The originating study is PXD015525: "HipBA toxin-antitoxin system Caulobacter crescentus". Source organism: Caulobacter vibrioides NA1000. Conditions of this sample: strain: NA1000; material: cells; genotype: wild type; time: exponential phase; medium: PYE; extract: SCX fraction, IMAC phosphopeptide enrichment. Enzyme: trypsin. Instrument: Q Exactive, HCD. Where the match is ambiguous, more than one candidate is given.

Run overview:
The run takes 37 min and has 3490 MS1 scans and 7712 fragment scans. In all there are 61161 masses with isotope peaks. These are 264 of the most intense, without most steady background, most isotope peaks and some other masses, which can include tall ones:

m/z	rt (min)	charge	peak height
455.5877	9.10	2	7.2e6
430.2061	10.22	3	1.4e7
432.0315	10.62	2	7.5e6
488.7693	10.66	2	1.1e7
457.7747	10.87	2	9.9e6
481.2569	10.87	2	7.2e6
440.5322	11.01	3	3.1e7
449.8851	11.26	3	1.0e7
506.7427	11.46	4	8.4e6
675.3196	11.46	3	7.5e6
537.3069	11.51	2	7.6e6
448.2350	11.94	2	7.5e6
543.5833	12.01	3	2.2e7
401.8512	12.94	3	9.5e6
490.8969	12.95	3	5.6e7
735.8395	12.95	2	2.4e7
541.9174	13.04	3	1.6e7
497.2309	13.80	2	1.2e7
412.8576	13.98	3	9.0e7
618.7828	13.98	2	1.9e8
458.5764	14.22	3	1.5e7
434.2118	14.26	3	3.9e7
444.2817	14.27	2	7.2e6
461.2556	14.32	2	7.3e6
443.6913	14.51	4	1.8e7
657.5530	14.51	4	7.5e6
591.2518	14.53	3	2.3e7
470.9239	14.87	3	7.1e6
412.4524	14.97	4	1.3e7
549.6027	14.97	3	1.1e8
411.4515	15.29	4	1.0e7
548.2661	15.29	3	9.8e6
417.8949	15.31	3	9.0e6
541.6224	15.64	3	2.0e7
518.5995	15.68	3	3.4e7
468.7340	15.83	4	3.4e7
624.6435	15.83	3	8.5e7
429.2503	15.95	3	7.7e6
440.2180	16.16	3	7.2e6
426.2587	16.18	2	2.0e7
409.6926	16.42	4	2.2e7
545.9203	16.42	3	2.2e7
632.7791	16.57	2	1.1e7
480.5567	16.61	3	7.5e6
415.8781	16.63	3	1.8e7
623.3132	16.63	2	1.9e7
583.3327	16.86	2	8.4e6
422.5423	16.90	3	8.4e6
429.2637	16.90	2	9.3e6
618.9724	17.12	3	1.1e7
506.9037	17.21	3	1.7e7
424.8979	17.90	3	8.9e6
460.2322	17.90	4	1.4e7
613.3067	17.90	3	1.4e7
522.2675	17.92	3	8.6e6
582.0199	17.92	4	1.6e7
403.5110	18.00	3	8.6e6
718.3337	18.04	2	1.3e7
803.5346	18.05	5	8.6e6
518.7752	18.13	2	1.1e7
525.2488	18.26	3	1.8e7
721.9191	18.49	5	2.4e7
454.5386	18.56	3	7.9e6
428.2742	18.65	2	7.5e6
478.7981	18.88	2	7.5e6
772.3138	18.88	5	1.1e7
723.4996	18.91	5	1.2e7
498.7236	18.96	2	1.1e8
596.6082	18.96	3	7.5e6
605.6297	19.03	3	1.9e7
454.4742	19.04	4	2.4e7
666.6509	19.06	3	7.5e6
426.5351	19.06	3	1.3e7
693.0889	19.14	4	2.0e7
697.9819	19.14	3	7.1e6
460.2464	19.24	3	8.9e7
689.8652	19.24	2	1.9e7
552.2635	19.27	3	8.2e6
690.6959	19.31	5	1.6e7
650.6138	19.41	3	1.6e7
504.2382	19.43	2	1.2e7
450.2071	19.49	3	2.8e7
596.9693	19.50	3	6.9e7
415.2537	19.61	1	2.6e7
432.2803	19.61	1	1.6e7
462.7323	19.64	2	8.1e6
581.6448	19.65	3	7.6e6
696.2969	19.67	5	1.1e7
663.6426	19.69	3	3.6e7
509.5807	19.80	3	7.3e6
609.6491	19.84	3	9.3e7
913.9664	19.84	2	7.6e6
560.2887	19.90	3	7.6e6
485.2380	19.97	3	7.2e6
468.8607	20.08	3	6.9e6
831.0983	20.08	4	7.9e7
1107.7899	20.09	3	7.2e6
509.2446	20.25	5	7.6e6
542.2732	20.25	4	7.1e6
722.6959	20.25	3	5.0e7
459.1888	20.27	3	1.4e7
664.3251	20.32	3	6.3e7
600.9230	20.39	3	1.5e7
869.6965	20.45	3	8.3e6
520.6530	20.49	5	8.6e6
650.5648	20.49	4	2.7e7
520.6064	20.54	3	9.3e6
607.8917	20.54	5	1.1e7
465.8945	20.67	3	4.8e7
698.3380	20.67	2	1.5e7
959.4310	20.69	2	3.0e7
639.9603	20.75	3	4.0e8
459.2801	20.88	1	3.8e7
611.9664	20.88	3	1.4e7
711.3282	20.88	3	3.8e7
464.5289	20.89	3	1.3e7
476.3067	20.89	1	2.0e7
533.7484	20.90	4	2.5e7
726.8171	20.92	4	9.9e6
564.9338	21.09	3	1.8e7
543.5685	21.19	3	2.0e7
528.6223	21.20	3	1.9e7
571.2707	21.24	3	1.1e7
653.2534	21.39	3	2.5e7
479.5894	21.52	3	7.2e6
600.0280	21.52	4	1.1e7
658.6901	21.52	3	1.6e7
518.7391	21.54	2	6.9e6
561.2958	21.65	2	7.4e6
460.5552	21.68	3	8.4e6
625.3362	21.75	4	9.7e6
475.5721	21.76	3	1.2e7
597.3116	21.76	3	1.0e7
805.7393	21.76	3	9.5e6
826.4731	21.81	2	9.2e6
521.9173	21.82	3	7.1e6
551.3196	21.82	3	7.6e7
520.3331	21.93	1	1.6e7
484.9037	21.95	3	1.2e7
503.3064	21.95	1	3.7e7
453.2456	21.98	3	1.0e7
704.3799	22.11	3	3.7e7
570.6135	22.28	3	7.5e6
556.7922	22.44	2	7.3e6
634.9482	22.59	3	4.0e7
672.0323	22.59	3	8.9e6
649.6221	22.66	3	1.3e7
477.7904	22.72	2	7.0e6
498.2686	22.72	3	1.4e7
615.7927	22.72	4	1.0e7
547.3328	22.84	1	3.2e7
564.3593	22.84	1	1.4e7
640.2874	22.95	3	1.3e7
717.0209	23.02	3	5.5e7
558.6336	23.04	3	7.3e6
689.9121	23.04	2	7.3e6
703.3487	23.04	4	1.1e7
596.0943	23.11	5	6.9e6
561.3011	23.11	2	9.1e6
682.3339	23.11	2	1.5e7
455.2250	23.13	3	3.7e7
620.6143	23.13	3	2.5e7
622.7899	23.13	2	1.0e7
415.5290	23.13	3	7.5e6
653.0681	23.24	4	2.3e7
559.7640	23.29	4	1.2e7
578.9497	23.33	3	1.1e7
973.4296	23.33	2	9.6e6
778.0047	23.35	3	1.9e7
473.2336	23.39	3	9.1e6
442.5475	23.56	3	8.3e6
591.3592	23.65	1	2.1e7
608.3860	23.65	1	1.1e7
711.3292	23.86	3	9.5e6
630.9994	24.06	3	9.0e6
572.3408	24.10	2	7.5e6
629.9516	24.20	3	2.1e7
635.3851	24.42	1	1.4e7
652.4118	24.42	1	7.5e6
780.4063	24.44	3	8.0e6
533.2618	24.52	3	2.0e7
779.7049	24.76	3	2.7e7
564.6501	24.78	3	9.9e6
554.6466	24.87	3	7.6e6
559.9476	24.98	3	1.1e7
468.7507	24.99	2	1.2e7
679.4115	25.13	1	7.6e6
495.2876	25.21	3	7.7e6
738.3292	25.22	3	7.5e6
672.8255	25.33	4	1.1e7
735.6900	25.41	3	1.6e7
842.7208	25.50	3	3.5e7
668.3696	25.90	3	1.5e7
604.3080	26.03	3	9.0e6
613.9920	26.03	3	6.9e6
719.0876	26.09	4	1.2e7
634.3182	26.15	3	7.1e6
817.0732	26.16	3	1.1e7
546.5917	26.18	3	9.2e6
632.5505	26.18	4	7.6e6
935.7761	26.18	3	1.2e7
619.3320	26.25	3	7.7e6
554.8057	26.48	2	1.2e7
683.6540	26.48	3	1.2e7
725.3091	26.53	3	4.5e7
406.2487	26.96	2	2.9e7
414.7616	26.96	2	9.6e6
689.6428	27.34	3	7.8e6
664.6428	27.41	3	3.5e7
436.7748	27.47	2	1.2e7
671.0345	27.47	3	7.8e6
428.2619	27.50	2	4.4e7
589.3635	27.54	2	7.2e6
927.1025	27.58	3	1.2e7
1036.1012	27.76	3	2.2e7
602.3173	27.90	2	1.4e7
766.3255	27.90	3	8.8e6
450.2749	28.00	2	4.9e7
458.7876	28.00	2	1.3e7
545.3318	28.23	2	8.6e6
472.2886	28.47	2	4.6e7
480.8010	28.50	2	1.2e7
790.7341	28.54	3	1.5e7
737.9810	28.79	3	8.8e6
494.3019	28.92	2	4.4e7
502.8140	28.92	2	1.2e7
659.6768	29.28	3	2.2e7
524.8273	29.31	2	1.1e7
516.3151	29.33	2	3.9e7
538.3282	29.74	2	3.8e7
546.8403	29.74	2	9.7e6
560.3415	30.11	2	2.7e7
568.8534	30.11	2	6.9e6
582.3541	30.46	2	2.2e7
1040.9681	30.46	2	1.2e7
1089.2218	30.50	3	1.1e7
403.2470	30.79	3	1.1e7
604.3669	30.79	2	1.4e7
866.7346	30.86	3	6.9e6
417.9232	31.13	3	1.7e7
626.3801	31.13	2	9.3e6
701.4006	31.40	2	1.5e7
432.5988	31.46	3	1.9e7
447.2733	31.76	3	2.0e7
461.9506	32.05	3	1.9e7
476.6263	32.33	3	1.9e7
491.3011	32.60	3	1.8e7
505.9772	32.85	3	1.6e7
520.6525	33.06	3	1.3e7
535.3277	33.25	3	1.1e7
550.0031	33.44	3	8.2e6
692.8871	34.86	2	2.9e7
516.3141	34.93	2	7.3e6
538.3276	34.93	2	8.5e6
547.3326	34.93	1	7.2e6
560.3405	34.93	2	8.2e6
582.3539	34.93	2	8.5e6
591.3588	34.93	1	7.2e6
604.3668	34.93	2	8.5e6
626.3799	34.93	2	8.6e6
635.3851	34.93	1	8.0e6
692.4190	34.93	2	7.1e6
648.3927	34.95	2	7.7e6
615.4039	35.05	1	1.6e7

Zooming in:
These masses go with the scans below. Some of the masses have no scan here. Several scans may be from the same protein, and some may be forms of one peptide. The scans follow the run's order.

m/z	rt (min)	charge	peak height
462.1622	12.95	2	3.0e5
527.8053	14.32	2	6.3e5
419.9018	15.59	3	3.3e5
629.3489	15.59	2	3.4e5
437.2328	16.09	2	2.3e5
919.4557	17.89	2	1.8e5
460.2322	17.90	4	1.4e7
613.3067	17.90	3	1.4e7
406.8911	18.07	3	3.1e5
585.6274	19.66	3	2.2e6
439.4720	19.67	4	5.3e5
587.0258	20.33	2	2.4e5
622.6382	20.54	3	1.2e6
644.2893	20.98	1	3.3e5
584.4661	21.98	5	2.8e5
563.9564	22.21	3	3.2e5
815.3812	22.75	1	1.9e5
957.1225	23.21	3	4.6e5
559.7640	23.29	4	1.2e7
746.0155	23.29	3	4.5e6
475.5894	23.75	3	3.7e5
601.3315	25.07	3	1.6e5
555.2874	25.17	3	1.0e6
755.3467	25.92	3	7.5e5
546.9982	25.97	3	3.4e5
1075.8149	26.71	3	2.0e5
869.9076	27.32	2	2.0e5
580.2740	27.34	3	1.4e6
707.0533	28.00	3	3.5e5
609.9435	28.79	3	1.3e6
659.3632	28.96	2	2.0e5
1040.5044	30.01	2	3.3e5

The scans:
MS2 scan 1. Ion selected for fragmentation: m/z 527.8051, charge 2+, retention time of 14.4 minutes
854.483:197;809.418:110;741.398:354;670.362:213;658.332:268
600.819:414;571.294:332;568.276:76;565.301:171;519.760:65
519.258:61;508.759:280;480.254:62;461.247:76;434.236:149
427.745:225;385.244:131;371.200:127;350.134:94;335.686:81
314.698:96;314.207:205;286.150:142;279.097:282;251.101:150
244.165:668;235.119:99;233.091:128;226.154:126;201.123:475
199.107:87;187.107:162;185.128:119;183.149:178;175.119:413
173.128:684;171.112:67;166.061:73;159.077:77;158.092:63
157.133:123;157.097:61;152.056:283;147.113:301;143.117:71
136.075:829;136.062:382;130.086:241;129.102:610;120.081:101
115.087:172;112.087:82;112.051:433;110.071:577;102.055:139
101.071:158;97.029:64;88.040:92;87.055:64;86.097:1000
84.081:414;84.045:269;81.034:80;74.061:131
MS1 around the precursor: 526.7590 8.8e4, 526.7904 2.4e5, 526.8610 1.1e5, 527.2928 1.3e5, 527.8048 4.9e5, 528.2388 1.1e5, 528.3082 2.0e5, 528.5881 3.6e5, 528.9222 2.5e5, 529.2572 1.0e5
Marked peaks:
- 175.119: y1 +R
- 434.236: y4 +STA
- 571.294: y5 +H
- 286.150: y5(2+)
- 670.362: y6 +V
- 335.686: y6(2+)
- 741.398: y7 +A
- 371.200: y7(2+)
- 854.483: y8 +I
- 427.745: y8(2+)
- 201.123: b2 +SI
- 314.207: b3 +I
- 385.244: b4 +A
- 158.092: y1-NH3
- 173.128: a2
- 74.061: Imm-T
- 86.097: Imm-L/I
- 110.071: Imm-H
- 112.087: Imm-R-NH3
Proposed peptide: SIIAVHSTAR (confidence 99%)

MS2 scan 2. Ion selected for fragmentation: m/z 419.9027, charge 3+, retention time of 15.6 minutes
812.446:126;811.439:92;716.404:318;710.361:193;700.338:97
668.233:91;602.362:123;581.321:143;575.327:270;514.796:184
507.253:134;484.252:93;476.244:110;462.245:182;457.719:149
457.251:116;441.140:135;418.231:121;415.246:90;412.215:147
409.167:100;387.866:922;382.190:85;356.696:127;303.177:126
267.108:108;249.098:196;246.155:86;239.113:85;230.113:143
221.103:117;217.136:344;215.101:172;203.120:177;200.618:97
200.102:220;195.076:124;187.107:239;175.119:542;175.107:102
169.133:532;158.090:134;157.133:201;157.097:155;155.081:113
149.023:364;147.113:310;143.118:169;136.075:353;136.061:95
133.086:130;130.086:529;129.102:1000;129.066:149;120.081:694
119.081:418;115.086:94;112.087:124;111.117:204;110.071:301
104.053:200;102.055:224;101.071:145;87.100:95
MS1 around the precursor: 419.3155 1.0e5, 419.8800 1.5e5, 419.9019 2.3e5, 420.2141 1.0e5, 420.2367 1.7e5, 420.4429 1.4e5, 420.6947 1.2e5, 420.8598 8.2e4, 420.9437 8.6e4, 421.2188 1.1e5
Marked peaks:
- 147.113: y1 +K
- 602.362: y5
- 716.404: y6 +N
- 415.246: y7(2+) +I
- 514.796: y10(2+) +GAA
- 230.113: b2 +TQ
- 129.102: y1-H2O
- 130.086: y1-NH3
- 200.618: y3-H2O(2+)
- 101.071: Imm-Q
- 112.087: Imm-R-NH3
Proposed peptide: TQGAAINALRDK (confidence 90%)

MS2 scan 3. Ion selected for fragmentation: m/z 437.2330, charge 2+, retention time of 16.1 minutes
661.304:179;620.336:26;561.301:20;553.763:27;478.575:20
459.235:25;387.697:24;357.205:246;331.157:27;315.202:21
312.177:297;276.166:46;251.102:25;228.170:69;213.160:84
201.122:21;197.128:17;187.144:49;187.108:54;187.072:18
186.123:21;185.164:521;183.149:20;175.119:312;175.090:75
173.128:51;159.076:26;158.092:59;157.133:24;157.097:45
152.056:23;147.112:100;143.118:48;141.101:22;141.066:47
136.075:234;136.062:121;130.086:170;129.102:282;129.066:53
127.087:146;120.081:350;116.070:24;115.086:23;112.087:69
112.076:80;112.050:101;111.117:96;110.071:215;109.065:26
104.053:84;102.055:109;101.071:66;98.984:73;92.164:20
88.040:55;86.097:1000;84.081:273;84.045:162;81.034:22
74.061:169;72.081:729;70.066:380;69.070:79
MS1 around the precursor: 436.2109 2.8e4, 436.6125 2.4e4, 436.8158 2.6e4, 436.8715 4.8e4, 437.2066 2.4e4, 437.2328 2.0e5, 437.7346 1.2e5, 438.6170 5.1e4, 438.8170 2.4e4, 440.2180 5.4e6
Marked peaks:
- 175.119: y1 +R
- 312.177: y2 +H
- 661.304: y5 +SFD
- 331.157: y5(2+)
- 387.697: y6(2+) +I
- 213.160: b2 +VI
- 158.092: y1-NH3
- 185.164: a2
- 173.128: int. IS-CO
- 201.122: int. IS
- 72.081: Imm-V
- 86.097: Imm-L/I
- 88.040: Imm-D
- 110.071: Imm-H
- 112.087: Imm-R-NH3
- 120.081: Imm-F
Proposed peptide: VISFDHR (confidence 80%); else other (confidence 20%)

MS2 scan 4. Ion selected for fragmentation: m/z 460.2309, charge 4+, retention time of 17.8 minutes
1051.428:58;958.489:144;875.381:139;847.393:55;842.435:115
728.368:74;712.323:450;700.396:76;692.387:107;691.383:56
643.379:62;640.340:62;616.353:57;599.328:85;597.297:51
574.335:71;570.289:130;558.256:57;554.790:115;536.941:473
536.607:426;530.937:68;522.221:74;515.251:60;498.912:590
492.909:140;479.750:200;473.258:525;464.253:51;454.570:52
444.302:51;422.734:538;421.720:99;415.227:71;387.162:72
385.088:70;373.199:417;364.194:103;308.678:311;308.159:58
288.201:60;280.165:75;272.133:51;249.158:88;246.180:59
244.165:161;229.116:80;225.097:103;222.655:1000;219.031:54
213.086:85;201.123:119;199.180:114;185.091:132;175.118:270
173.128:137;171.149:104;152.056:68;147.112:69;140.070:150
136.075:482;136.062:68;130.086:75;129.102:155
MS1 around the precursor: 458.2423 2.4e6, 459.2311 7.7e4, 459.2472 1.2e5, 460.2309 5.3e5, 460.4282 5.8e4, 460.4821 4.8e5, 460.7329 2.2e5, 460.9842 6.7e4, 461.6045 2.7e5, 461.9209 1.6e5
Marked peaks:
- 175.118: y1 +R
- 444.302: y3 +LR
- 222.655: y3(2+)
- 280.165: y4(2+) +D
- 616.353: y5 +G
- 308.678: y5(2+)
- 373.199: y6(2+) +E
- 422.734: y7(2+) +V
- 473.258: y8(2+) +T
- 554.790: y9(2+) +Y
- 498.912: y12(3+) +DRD
- 536.607: y13(3+) +I
- 570.289: y14(3+) +T
- 308.159: b5(2+)
- 599.328: y5-NH3
- 728.368: y6-NH3
- 364.194: y6-H2O(2+)
- 464.253: y8-H2O(2+)
- 213.086: b2-H2O
- 597.297: b5-H2O
- 712.323: b6-H2O
- 875.381: b7-H2O
- 173.128: int. TV-CO
- 201.123: int. TV
- 229.116: int. ID
- 272.133: int. DR
- 387.162: int. DRD
- 136.075: Imm-Y
- 536.941: y13(3+) 13C
Proposed peptide: ETIDRDYTVEGDLRR (confidence 99%)

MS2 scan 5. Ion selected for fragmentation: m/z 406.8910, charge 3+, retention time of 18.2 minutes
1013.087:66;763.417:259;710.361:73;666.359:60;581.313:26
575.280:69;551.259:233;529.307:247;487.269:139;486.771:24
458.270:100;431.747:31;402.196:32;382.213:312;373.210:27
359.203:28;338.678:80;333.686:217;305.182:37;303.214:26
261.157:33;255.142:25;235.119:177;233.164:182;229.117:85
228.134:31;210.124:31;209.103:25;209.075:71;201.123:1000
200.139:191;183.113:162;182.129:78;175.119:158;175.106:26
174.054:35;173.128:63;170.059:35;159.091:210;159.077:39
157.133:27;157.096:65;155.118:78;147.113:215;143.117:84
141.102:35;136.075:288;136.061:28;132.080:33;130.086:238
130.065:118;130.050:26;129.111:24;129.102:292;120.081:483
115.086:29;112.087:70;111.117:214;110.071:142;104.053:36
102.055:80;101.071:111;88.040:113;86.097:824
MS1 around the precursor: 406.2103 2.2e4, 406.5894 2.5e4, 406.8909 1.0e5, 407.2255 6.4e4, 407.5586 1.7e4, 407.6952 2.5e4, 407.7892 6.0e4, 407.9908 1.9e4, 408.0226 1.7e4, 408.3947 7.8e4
Marked peaks:
- 175.119: y1 +R
- 359.203: y3 +SP
- 458.270: y4 +V
- 529.307: y5 +A
- 666.359: y6 +H
- 333.686: y6(2+)
- 763.417: y7 +P
- 382.213: y7(2+)
- 431.747: y8(2+) +V
- 229.117: b2 +DL
- 255.142: y2-NH3
- 373.210: y7-H2O(2+)
- 486.771: y9-H2O(2+)
- 88.040: a1
- 201.123: a2
- 200.139: int. QV-CO
- 209.103: int. HA
- 228.134: int. QV
- 235.119: int. PH
- 86.097: Imm-L/I
- 101.071: Imm-Q
- 110.071: Imm-H
- 112.087: Imm-R-NH3
Proposed peptide: DLQVPHAVSPR (confidence 99%)

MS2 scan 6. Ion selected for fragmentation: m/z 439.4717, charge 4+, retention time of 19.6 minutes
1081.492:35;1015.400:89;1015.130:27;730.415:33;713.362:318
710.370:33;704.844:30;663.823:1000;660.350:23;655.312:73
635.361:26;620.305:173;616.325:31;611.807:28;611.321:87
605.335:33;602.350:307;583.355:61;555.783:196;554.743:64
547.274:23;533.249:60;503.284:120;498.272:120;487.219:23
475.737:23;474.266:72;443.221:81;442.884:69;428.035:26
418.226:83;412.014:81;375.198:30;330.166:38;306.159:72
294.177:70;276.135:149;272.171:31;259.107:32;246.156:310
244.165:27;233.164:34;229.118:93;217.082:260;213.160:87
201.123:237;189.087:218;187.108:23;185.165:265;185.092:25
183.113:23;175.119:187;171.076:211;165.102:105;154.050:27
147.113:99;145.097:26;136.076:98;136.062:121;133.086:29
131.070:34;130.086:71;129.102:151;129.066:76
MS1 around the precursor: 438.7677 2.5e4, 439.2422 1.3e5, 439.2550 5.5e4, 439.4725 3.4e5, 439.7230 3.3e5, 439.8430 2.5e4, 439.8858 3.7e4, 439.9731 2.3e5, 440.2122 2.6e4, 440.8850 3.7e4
Marked peaks:
- 175.119: y1 +R
- 246.156: y2 +A
- 375.198: y3 +E
- 474.266: y4 +V
- 611.321: y5 +H
- 294.177: y7(3+) +LR
- 498.272: y8(2+) +D
- 555.783: y9(2+) +D
- 620.305: y10(2+) +E
- 663.823: y11(2+) +S
- 442.884: y11(3+)
- 713.362: y12(2+) +V
- 217.082: b2 +TD
- 330.166: b3 +L
- 547.274: y9-NH3(2+)
- 655.312: y11-NH3(2+)
- 704.844: y12-NH3(2+)
- 189.087: a2
- 185.165: int. LV-CO
- 187.108: int. VS
- 201.123: int. DL-CO
- 213.160: int. LV
- 229.118: int. DL
- 443.221: y11(3+) 13C
Proposed peptide: TDLVSEDDLRHVEAR (confidence 99%)

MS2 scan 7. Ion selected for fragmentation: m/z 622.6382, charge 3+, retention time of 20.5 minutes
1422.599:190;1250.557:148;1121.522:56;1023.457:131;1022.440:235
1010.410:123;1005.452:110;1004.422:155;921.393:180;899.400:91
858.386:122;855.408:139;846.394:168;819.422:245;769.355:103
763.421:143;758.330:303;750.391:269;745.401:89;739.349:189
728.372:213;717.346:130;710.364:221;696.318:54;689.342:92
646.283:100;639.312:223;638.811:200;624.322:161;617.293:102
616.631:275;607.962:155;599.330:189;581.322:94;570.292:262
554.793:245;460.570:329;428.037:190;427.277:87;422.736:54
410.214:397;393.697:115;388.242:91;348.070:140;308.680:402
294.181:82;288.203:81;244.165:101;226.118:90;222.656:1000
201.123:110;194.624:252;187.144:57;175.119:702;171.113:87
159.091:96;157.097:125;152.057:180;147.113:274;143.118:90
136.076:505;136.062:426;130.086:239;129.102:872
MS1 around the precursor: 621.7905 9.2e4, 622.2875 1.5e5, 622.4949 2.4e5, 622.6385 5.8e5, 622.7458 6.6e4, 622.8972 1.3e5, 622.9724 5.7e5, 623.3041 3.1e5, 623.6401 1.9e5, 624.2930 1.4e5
Marked peaks:
- 175.119: y1 +R
- 222.656: y3(2+) +LR
- 308.680: y5(2+) +GD
- 745.401: y6 +E
- 422.736: y7(2+) +V
- 554.793: y9(2+) +YT
- 758.330: b6
- 921.393: b7 +Y
- 1022.440: b8 +T
- 1121.522: b9 +V
- 1250.557: b10 +E
- 1422.599: b12 +GD
- 846.394: b14(2+) +LR
- 427.277: y3-NH3
- 599.330: y5-NH3
- 728.372: y6-NH3
- 739.349: y12-NH3(2+)
- 1004.422: b8-H2O
- 616.631: precursor-H2O(3+)
- 201.123: int. TV
- 136.076: Imm-Y
Proposed peptide: ET(fo)IDRDYTVEGDLRR (confidence 15%); else (fo)-ETIDRDYTVEGDLRR (confidence 10%); else other (confidence 75%)
Localization is not certain.

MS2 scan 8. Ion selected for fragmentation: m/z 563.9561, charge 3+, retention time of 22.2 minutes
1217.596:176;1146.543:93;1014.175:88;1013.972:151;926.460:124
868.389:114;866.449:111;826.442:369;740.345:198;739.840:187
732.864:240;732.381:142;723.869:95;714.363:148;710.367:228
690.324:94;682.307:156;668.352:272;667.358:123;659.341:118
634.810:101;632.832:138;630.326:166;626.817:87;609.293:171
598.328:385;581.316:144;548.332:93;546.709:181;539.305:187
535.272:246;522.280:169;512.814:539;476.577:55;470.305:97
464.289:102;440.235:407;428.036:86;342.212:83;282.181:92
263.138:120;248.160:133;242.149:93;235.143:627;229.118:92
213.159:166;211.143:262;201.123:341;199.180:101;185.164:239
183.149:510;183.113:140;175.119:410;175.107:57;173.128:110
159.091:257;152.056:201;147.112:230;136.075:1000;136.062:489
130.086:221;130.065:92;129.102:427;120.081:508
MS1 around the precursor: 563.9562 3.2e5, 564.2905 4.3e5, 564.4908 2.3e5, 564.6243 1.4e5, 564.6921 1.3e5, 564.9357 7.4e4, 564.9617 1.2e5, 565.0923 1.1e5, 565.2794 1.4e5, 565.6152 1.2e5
Marked peaks:
- 175.119: y1 +R
- 440.235: y4 +GAH
- 539.305: y5 +V
- 667.358: y6 +Q
- 926.460: y9 +GAM
- 1146.543: y11 +GY
- 609.293: y12(2+) +A
- 714.363: y14(2+) +PI
- 476.577: y14(3+)
- 263.138: b2 +VY
- 522.280: y5-NH3
- 235.143: a2
- 242.149: int. IAG
- 282.181: int. PIA
- 136.075: Imm-Y
Proposed peptide: VYPIAGYGAMQVGAHR (confidence 99%)

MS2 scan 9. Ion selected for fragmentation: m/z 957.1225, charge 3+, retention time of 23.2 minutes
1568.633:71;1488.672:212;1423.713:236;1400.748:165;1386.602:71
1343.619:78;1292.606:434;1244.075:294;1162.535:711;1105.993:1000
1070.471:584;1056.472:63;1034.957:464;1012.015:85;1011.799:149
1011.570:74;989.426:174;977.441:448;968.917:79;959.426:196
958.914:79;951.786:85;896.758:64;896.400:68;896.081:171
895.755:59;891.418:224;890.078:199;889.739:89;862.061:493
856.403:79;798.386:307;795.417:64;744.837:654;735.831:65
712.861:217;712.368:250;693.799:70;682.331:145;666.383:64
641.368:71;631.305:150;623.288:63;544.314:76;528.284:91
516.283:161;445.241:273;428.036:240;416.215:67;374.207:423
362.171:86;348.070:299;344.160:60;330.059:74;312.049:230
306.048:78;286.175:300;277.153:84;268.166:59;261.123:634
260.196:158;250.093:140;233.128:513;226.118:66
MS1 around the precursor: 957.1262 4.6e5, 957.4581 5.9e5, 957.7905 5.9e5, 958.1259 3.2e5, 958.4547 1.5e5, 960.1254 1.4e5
Marked peaks:
- 260.196: y2 +IK
- 666.383: y6
- 795.417: y7 +E
- 1423.713: y13
- 712.368: y13(2+)
- 798.386: y15(2+) +GD
- 891.418: y17(2+) +AD
- 977.441: y19(2+) +GD
- 1034.957: y20(2+) +D
- 1070.471: y21(2+) +A
- 1105.993: y22(2+) +A
- 1162.535: y23(2+) +L
- 1244.075: y24(2+) +Y
- 1292.606: y25(2+) +P
- 862.061: y25(3+)
- 286.175: b3 +ALT
- 268.166: b3-H2O
- 528.284: b5-H2O
- 641.368: b6-H2O
- 233.128: int. PY-CO
- 261.123: int. PY
- 277.153: int. YL
- 344.160: int. TPY-H2O
- 362.171: int. TPY
- 374.207: int. PYL
- 445.241: int. PYLA
- 516.283: int. PYLAA
- 631.305: int. PYLAAD
Proposed peptide: ALTPYLAADGDADGDGVSNRDEYAATIK (confidence 90%)

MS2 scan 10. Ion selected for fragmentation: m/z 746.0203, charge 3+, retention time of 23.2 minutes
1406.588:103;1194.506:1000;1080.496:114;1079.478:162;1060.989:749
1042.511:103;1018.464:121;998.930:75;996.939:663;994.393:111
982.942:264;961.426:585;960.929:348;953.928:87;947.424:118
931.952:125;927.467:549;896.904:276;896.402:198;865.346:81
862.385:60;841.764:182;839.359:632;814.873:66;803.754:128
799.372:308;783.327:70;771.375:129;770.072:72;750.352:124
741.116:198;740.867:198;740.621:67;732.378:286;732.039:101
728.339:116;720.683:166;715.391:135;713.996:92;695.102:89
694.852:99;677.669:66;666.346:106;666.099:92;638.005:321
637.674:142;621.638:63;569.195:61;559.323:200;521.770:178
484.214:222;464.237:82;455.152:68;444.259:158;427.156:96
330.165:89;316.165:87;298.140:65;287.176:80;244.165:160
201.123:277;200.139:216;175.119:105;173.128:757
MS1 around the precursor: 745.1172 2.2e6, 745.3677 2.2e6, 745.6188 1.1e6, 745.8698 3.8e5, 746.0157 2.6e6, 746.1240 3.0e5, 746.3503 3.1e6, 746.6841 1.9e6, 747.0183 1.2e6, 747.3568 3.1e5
Marked peaks:
- 244.165: y2 +KP
- 559.323: y5 +PFA
- 521.770: y9(2+)
- 1018.464: y16(2+)
- 201.123: b2 +SL
- 330.165: b3 +E
- 1079.478: b8
- 1194.506: b9 +D
- 1406.588: b11 +PD
- 839.359: b13(2+) +RD
- 961.426: b15(2+) +PF
- 996.939: b16(2+) +A
- 1060.989: b17(2+) +K
- 444.259: y4-H2O
- 927.467: y8-H2O
- 464.237: y8-H2O(2+)
- 799.372: y13-NH3(2+)
- 947.424: b7-NH3
- 173.128: a2
- 200.139: int. AK
- 316.165: int. PFA
- 484.214: int. RDDP
- 728.339: int. PDRDPF
Proposed peptide: SLEYEWRDDPDRDPFAKP (confidence 90%)

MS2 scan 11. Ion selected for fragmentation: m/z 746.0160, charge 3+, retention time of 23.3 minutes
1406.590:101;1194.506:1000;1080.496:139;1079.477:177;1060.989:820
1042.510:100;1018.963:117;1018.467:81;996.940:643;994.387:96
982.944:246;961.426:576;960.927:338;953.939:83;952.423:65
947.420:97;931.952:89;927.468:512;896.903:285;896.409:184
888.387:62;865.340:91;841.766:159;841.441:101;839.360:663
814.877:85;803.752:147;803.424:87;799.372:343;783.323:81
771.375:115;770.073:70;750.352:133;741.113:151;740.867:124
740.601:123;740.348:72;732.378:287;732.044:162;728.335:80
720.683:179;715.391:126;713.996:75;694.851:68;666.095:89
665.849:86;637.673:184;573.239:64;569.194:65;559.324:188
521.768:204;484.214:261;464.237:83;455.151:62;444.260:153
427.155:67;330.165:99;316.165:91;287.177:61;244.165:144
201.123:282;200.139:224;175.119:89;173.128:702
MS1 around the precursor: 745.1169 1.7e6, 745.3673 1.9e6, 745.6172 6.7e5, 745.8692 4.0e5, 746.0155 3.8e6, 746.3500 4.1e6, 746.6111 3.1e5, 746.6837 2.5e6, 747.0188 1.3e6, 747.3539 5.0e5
Same precursor as scan 10 and at about the same time. Recurring here: scan 10's b13(2+), b15(2+), b16(2+), b17(2+), y2, y5, y9(2+) and y16(2+).
Marked peaks:
- 244.165: y2 +KP
- 559.324: y5 +PFA
- 521.768: y9(2+)
- 953.939: y15(2+)
- 1018.467: y16(2+) +E
- 201.123: b2 +SL
- 330.165: b3 +E
- 1079.477: b8
- 1194.506: b9 +D
- 1406.590: b11 +PD
- 839.360: b13(2+) +RD
- 961.426: b15(2+) +PF
- 996.940: b16(2+) +A
- 1060.989: b17(2+) +K
- 444.260: y4-H2O
- 927.468: y8-H2O
- 464.237: y8-H2O(2+)
- 799.372: y13-NH3(2+)
- 947.420: b7-NH3
- 952.423: b15-H2O(2+)
- 173.128: a2
- 200.139: int. AK
- 316.165: int. PFA
- 484.214: int. RDDP
- 573.239: int. WRDD
- 728.335: int. PDRDPF
- 1018.963: y16(2+) 13C
Proposed peptide: SLEYEWRDDPDRDPFAKP (confidence 99%)

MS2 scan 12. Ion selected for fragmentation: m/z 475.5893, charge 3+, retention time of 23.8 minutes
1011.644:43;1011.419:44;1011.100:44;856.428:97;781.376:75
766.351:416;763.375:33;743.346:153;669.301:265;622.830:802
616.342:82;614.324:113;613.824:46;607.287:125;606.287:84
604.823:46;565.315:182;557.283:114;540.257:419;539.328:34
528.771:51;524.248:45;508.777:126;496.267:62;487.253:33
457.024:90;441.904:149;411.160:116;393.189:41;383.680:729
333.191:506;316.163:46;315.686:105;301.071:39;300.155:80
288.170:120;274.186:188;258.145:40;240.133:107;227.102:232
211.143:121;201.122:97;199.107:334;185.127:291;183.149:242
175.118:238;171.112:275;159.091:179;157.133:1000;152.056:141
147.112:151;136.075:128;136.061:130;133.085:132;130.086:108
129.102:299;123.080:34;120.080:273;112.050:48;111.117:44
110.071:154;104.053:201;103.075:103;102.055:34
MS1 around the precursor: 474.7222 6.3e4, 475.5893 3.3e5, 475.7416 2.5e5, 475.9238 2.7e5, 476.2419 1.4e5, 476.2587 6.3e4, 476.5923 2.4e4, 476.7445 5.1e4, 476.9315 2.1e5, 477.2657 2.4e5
Marked peaks:
- 147.112: y1 +K
- 333.191: y2 +W
- 606.287: y5 +TGD
- 743.346: y6 +H
- 856.428: y7 +L
- 528.771: y9(2+) +TV
- 557.283: y10(2+) +G
- 613.824: y11(2+) +L
- 441.904: y12(3+) +P
- 199.107: b2 +TP
- 129.102: y1-H2O
- 130.086: y1-NH3
- 316.163: y2-NH3
- 604.823: y11-H2O(2+)
- 171.112: a2
- 240.133: int. GTV-H2O
- 258.145: int. GTV
- 411.160: int. HTGD
- 110.071: Imm-H
- 159.091: Imm-W
Proposed peptide: TPLGTVLHTGDWK (confidence 99%)
Further peaks fit a co-eluting peptide: ALPEFSMR [z=2] - y1 175.118, b2 185.127, y3 393.189, y4 540.257, y5 669.301, y6 766.351

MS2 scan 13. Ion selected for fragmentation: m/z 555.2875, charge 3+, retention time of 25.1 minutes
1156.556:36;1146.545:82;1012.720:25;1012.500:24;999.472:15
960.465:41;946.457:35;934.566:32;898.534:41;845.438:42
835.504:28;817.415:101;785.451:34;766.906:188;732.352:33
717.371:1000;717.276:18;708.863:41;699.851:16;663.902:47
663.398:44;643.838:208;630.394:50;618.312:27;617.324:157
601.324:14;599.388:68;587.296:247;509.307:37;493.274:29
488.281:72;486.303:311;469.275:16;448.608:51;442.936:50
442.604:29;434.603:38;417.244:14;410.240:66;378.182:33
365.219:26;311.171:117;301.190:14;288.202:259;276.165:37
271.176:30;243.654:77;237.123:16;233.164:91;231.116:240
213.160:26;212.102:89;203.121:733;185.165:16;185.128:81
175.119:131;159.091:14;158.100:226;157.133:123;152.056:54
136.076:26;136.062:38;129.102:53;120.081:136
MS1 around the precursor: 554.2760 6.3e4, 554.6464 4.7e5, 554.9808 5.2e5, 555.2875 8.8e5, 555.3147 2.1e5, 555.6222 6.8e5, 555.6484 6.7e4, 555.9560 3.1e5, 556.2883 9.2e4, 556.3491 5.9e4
Marked peaks:
- 175.119: y1 +R
- 288.202: y2 +L
- 417.244: y3 +E
- 488.281: y4 +A
- 617.324: y5 +E
- 732.352: y6 +D
- 845.438: y7 +L
- 960.465: y8 +D
- 587.296: y10(2+) +GR
- 643.838: y11(2+) +I
- 717.371: y12(2+) +F
- 766.906: y13(2+) +V
- 231.116: b2 +MV
- 378.182: b3 +F
- 271.176: y2-NH3
- 1156.556: y10-NH3
- 708.863: y12-NH3(2+)
- 203.121: a2
- 120.081: Imm-F
Proposed peptide: MVFIGRDLDEAELR (confidence 99%)

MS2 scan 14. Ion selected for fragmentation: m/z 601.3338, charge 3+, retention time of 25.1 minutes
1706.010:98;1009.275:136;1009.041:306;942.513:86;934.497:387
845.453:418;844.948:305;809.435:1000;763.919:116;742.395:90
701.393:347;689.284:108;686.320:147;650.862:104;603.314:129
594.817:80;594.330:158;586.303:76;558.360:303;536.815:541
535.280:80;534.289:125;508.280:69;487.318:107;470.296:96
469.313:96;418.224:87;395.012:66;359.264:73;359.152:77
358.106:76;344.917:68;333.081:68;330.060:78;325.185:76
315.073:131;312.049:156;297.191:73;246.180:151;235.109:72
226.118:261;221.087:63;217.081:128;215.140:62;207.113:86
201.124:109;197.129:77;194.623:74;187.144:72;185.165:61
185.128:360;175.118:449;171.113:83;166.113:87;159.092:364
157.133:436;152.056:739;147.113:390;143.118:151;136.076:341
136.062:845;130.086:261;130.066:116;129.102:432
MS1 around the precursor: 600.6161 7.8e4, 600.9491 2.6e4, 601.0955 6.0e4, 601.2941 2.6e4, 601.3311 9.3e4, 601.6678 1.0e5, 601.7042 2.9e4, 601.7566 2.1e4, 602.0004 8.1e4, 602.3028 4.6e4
Marked peaks:
- 175.118: y1 +R
- 166.113: y2(2+) +R
- 536.815: y9(2+)
- 594.330: y10(2+) +D
- 650.862: y11(2+) +L
- 701.393: y12(2+) +T
- 809.435: y14(2+) +SE
- 844.948: y15(2+) +A
- 185.128: b2 +LA
- 742.395: y6-NH3
- 942.513: y8-NH3
- 157.133: a2
- 136.076: Imm-Y
- 845.453: y15(2+) 13C
Proposed peptide: LASETLDLSLPAPYRR (confidence 99%)

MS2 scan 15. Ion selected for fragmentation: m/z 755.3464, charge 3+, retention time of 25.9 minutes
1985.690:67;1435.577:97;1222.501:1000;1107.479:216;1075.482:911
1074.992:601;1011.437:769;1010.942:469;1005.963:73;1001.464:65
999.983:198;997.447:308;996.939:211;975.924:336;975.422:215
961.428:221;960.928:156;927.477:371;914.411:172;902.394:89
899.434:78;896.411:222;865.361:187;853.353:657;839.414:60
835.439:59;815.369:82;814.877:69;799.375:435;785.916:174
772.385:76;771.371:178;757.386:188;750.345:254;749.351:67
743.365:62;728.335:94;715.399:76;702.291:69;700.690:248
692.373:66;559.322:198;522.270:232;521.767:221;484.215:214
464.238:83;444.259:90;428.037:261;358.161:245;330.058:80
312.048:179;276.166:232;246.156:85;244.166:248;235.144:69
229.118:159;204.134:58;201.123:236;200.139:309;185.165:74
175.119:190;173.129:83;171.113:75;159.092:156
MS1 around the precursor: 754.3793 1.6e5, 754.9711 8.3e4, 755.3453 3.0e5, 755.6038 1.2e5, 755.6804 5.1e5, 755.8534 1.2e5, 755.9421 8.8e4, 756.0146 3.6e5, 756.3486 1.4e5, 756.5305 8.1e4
Marked peaks:
- 244.166: y2 +KP
- 559.322: y5 +PFA
- 521.767: y9(2+)
- 229.118: b2 +(fo)-SL
- 358.161: b3 +E
- 1107.479: b8
- 1222.501: b9 +D
- 853.353: b13(2+)
- 975.422: b15(2+) +PF
- 1010.942: b16(2+) +A
- 1074.992: b17(2+) +K
- 444.259: y4-H2O
- 927.477: y8-H2O
- 464.238: y8-H2O(2+)
- 799.375: y13-NH3(2+)
- 201.123: a2
- 749.351: precursor-H2O(3+)
- 200.139: int. AK
- 484.215: int. RDDP
- 728.335: int. PDRDPF
- 159.092: Imm-W
- 522.270: y9(2+) 13C
- 975.924: b15(2+) 13C
- 1011.437: b16(2+) 13C
Proposed peptide: (fo)-SLEYEWRDDPDRDPFAKP (confidence 30%); else other (confidence 70%)

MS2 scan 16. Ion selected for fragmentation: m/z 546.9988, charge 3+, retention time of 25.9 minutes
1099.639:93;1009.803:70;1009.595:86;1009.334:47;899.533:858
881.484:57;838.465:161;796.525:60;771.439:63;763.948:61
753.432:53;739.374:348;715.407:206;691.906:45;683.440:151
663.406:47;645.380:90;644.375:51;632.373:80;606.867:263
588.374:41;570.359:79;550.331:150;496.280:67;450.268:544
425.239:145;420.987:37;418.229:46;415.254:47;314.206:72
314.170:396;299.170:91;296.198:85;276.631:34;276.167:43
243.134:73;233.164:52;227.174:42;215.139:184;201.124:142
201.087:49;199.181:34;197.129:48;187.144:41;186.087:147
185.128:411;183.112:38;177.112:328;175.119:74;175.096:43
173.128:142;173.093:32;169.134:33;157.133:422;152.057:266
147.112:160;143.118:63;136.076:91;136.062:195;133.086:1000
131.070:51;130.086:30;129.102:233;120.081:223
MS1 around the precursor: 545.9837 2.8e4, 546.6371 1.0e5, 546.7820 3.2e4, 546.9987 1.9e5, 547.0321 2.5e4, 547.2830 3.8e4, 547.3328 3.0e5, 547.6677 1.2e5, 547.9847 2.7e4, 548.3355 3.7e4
Marked peaks:
- 147.112: y1 +K
- 588.374: y5
- 899.533: y8 +PVD
- 450.268: y8(2+)
- 1099.639: y10 +SI
- 550.331: y10(2+)
- 606.867: y11(2+) +L
- 663.406: y12(2+) +I
- 185.128: b2 +LA
- 314.170: b3 +E
- 129.102: y1-H2O
- 130.086: y1-NH3
- 415.254: y4-NH3
- 645.380: b12-NH3(2+)
- 157.133: a2
- 296.198: int. ILS-H2O
- 314.206: int. ILS
- 425.239: int. IPVD
Proposed peptide: LAEILSIPVDRVSVK (confidence 99%)

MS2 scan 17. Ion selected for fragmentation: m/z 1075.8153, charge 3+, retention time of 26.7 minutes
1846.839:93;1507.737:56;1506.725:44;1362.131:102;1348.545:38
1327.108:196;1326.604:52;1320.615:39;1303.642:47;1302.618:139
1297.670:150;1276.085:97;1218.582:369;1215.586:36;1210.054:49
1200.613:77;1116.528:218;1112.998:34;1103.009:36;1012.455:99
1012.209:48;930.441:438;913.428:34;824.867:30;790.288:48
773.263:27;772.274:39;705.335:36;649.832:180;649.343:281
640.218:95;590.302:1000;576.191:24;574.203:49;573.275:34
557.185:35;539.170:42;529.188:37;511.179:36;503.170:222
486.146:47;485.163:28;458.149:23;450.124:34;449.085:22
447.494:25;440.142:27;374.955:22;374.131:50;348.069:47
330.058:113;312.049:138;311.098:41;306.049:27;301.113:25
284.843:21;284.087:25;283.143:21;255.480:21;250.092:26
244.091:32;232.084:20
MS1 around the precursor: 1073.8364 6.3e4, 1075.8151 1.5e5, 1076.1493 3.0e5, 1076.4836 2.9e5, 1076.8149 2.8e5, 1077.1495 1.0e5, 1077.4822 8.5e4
Marked peaks:
- 590.302: y5
- 705.335: y6 +D
- 930.441: y8 +PQ
- 1116.528: y9 +W
- 1215.586: y10 +V
- 1302.618: y11 +S
- 913.428: y15(2+)
- 1218.582: y21(2+)
- 1276.085: y22(2+) +D
- 1326.604: y23(2+) +T
- 1362.131: y24(2+) +A
- 374.131: b4
- 503.170: b5 +E
- 574.203: b6 +A
- 790.288: b8 +TD
- 573.275: y5-NH3
- 1210.054: y21-NH3(2+)
- 485.163: b5-H2O
- 486.146: b5-NH3
- 557.185: b6-NH3
- 772.274: b8-H2O
- 773.263: b8-NH3
- 244.091: int. NE
- 301.113: int. GNE
Proposed peptide: SDGNEATDPNTAQVWAEHSVWPQDPGFNR (confidence 90%)

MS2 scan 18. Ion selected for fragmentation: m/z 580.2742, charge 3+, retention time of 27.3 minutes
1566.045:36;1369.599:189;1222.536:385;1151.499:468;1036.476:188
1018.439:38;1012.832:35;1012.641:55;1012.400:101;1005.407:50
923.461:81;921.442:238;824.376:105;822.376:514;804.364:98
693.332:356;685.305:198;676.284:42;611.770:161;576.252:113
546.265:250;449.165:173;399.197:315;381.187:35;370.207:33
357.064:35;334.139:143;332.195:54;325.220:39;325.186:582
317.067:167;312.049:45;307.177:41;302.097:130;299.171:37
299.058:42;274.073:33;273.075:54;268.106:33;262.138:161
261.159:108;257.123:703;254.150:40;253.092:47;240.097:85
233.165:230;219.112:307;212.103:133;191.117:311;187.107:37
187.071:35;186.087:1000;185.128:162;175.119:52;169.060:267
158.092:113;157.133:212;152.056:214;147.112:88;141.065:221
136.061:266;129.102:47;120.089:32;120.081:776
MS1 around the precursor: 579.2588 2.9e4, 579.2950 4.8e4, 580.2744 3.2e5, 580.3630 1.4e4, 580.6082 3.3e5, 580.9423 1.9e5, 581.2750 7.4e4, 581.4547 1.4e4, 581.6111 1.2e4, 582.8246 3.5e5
Marked peaks:
- 147.112: y1 +K
- 262.138: y2 +D
- 399.197: y3 +H
- 546.265: y4 +F
- 693.332: y5 +F
- 822.376: y6 +E
- 921.442: y7 +V
- 1036.476: y8 +D
- 1151.499: y9 +D
- 576.252: y9(2+)
- 1222.536: y10 +A
- 611.770: y10(2+)
- 1369.599: y11 +F
- 685.305: y11(2+)
- 186.087: b2 +AN
- 257.123: b3 +A
- 370.207: b4 +I
- 129.102: y1-H2O
- 381.187: y3-H2O
- 804.364: y6-H2O
- 169.060: b2-NH3
- 240.097: b3-NH3
- 158.092: a2
- 157.133: int. AI-CO
- 185.128: int. AI
- 187.071: int. AD
- 191.117: int. FA-CO
- 219.112: int. FA
- 233.165: int. IF-CO
- 253.092: int. HD
- 261.159: int. IF
- 299.171: int. NAI
- 302.097: int. ADD
- 332.195: int. AIF
- 334.139: int. FAD
- 449.165: int. FADD
- 120.081: Imm-F
Proposed peptide: ANAIFADDVEFFHDK (confidence 99%)

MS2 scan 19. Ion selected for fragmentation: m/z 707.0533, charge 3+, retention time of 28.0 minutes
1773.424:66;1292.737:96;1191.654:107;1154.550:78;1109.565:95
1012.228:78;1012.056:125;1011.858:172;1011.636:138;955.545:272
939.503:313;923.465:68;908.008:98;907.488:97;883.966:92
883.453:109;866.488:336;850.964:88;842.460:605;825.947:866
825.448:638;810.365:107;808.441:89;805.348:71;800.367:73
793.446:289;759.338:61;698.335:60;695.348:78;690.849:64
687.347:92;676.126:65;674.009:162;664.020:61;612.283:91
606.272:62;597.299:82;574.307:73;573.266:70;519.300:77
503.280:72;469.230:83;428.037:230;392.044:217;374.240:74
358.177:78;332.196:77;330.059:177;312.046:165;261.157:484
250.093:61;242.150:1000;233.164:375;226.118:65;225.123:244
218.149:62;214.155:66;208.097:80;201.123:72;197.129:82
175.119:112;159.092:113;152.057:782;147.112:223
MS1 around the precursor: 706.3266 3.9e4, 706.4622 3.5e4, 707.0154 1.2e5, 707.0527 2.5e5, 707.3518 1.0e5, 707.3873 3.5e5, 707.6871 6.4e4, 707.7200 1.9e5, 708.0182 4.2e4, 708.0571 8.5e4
Marked peaks:
- 147.112: y1 +K
- 261.157: y2 +N
- 374.240: y3 +I
- 503.280: y4 +E
- 842.460: y7 +PLE
- 955.545: y8 +L
- 825.448: y14(2+)
- 939.503: y16(2+) +ID
- 242.150: b2 +IQ
- 519.300: y9-NH3(2+)
- 793.446: y14-CH4SO(2+)
- 225.123: b2-NH3
- 214.155: a2
- 358.177: int. PM(ox)I
- 469.230: int. PLEE
- 695.348: int. PM(ox)ITHV
- 825.947: y14(2+) 13C
Proposed peptide: IQIDPM(ox)ITHVLPLEEINK (confidence 99%)

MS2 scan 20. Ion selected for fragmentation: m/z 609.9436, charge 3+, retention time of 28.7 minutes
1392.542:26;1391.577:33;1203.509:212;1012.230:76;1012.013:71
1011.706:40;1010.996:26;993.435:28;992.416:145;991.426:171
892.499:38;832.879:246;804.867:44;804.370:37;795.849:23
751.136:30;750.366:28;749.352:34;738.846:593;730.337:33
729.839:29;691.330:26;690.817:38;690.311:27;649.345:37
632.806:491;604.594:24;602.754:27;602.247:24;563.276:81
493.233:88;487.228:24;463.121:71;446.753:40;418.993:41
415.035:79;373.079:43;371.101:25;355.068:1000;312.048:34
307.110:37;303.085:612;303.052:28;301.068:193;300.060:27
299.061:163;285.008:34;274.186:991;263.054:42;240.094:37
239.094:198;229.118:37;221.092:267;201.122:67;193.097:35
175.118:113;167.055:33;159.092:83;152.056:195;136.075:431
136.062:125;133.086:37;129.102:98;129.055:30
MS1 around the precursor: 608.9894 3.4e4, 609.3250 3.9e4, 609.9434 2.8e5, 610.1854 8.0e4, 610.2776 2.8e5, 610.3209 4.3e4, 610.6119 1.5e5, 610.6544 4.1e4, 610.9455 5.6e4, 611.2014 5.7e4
Marked peaks:
- 175.118: y1 +R
- 274.186: y2 +V
- 563.276: y5 +SSD
- 749.352: y6 +W
- 632.806: y10(2+)
- 738.846: y12(2+) +PD
- 804.370: y13(2+) +M
- 832.879: y14(2+) +G
- 221.092: b2 +YG
- 729.839: y12-H2O(2+)
- 730.337: y12-NH3(2+)
- 795.849: y13-NH3(2+)
- 193.097: a2
- 201.122: int. DL-CO
- 229.118: int. DL
- 136.075: Imm-Y
- 159.092: Imm-W
- 804.867: y13(2+) 13C
Proposed peptide: YGMPDLRDMWSSDVR (confidence 99%)

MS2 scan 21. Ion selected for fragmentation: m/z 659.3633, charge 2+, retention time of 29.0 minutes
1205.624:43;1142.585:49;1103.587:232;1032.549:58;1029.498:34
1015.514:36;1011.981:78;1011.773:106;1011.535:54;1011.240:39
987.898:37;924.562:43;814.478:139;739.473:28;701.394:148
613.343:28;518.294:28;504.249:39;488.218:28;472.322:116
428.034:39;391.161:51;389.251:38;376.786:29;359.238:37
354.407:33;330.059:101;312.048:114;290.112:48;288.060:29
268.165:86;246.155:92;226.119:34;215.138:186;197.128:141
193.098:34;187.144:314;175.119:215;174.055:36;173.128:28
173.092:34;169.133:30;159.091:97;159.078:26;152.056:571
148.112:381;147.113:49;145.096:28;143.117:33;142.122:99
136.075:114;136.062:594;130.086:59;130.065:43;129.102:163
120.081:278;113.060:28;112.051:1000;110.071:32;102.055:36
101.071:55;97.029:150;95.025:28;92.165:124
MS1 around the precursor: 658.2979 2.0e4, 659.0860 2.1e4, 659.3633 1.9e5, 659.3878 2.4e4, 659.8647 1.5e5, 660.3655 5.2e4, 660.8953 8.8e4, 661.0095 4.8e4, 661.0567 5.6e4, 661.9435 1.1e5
Marked peaks:
- 175.119: y1 +R
- 246.155: y2 +A
- 359.238: y3 +L
- 472.322: y4 +L
- 701.394: y6 +ND
- 814.478: y7 +L
- 1032.549: y8 +W(diox)
- 1103.587: y9 +A
- 215.138: b2 +IT
- 504.249: b4 +AW(diox)
- 1015.514: y8-NH3
- 197.128: b2-H2O
- 268.165: b3-H2O
- 187.144: a2
- 391.161: int. TAW(diox)
- 159.091: Imm-W
Proposed peptide: ITAW(diox)LNDLLAR (confidence 90%)

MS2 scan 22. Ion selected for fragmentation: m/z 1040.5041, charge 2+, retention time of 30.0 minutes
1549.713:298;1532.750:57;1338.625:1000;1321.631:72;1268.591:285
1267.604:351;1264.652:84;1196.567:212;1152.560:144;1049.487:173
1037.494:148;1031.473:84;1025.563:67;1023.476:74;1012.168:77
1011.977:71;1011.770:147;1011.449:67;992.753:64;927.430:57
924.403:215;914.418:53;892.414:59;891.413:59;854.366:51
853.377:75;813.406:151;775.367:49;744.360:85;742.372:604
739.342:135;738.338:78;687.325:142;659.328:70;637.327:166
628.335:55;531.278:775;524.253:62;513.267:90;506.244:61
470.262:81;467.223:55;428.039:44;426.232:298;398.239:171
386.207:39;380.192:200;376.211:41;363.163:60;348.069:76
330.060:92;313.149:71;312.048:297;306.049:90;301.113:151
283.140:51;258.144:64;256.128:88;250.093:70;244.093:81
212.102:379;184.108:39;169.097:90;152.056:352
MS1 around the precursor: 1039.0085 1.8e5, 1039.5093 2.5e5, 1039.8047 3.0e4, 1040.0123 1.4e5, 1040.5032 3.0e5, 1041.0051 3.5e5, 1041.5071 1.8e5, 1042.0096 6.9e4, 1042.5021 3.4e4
Marked peaks:
- 531.278: y6
- 742.372: y8 +PN
- 813.406: y9 +A
- 524.253: b4
- 687.325: b5 +Y
- 744.360: b6 +G
- 891.413: b7 +F
- 1049.487: b9 +SA
- 1196.567: b10 +F
- 1267.604: b11 +A
- 1338.625: b12 +A
- 1549.713: b14 +PN
- 775.367: b14(2+)
- 258.144: y3-H2O
- 513.267: y6-H2O
- 506.244: b4-H2O
- 1031.473: b9-H2O
- 659.328: a5
- 169.097: int. AP
- 184.108: int. PN-CO
- 212.102: int. PN
- 256.128: int. PAS
- 283.140: int. APN
- 313.149: int. PASG
- 363.163: int. GFSA
- 380.192: int. APNP
- 426.232: int. PASGL
- 467.223: int. PNPAS
- 892.414: b7 13C
Proposed peptide: WLSHYGFSAFAAPNPASGLS (confidence 90%)
Further peaks fit a co-eluting peptide: DQGIDGEVLLIADGNGDFTK [z=2] - b2 244.093, b3 301.113, y7 738.338, y9 924.403, y10 1037.494

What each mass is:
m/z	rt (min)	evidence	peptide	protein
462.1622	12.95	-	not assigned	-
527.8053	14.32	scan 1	SIIAVHSTAR	Glutamate dehydrogenase/leucine dehydrogenase (A0A0H3CBC2)
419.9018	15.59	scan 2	TQGAAINALRDK	pheS
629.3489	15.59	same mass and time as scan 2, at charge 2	TQGAAINALRDK	pheS
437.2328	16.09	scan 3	VISFDHR (uncertain)	DUF4440 domain-containing protein (A0A0H3C5Z6), if the peptide is right
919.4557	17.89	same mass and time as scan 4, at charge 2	ETIDRDYTVEGDLRR	rpsM
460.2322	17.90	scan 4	ETIDRDYTVEGDLRR	rpsM
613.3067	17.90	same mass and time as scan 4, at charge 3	ETIDRDYTVEGDLRR	rpsM
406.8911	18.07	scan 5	DLQVPHAVSPR	Metal-dependent hydrolase (A0A0H3C8R5)
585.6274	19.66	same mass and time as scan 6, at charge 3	TDLVSEDDLRHVEAR	Low-affinity zinc transport protein (A0A0H3C3B1)
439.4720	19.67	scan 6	TDLVSEDDLRHVEAR	Low-affinity zinc transport protein (A0A0H3C3B1)
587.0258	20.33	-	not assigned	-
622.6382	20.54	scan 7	ET(fo)IDRDYTVEGDLRR (only a guess)	rpsM, if the peptide is right
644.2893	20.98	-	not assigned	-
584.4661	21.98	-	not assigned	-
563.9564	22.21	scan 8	VYPIAGYGAMQVGAHR	DUF4440 domain-containing protein (A0A0H3C5Z6)
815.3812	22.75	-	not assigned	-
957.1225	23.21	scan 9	ALTPYLAADGDADGDGVSNRDEYAATIK	AraC-family transcriptional regulator (A0A0H3CAH0)
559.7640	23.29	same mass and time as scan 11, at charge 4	SLEYEWRDDPDRDPFAKP	AraC-family transcriptional regulator (A0A0H3CAH0)
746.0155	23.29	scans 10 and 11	SLEYEWRDDPDRDPFAKP	AraC-family transcriptional regulator (A0A0H3CAH0)
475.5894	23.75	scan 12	TPLGTVLHTGDWK	Metal-dependent hydrolase (A0A0H3C8R5)
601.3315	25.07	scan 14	LASETLDLSLPAPYRR	pheS
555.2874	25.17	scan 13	MVFIGRDLDEAELR	Low-affinity zinc transport protein (A0A0H3C3B1)
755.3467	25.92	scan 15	(fo)-SLEYEWRDDPDRDPFAKP (only a guess)	AraC-family transcriptional regulator (A0A0H3CAH0), if the peptide is right
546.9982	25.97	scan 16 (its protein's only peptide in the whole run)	LAEILSIPVDRVSVK	ispDF (rests on one peptide)
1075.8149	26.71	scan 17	SDGNEATDPNTAQVWAEHSVWPQDPGFNR	Imidazolonepropionase related amidohydrolase (A0A0H3C824)
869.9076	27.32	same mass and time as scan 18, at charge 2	ANAIFADDVEFFHDK	DUF4440 domain-containing protein (A0A0H3C5Z6)
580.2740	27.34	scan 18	ANAIFADDVEFFHDK	DUF4440 domain-containing protein (A0A0H3C5Z6)
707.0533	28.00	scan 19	IQIDPM(ox)ITHVLPLEEINK	S-(hydroxymethyl)glutathione dehydrogenase (A0A0H3CCJ0)
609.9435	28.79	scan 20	YGMPDLRDMWSSDVR	pheS
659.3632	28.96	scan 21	ITAW(diox)LNDLLAR	Low-affinity zinc transport protein (A0A0H3C3B1)
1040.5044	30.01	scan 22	WLSHYGFSAFAAPNPASGLS	pheS

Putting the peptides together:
- Scans 2, 14, 20 and 22: 4 peptides of Phenylalanine--tRNA ligase alpha subunit (pheS, B8H307). These scans cover residues 55-66, 87-102 and 323-357 of its 357 residues.
- Scans 5 and 12: 2 peptides of Metal-dependent hydrolase (CCNA_02012, A0A0H3C8R5). These scans cover residues 158-170 and 410-420 of its 559 residues.
- Scans 6, 13 and 21: 3 peptides of Low-affinity zinc transport protein (CCNA_00323, A0A0H3C3B1). These scans cover residues 163-177, 286-296 and 344-357 of its 365 residues.
- Scans 8 and 18: 2 peptides of DUF4440 domain-containing protein (CCNA_00934, A0A0H3C5Z6). These scans cover residues 65-79 and 116-131 of its 173 residues. Scan 3 may belong here too.
- Scans 9, 10 and 11: 2 peptides of AraC-family transcriptional regulator (CCNA_01857, A0A0H3CAH0). These scans cover residues 161-188 and 401-418 of its 418 residues. Scan 15 may belong here too.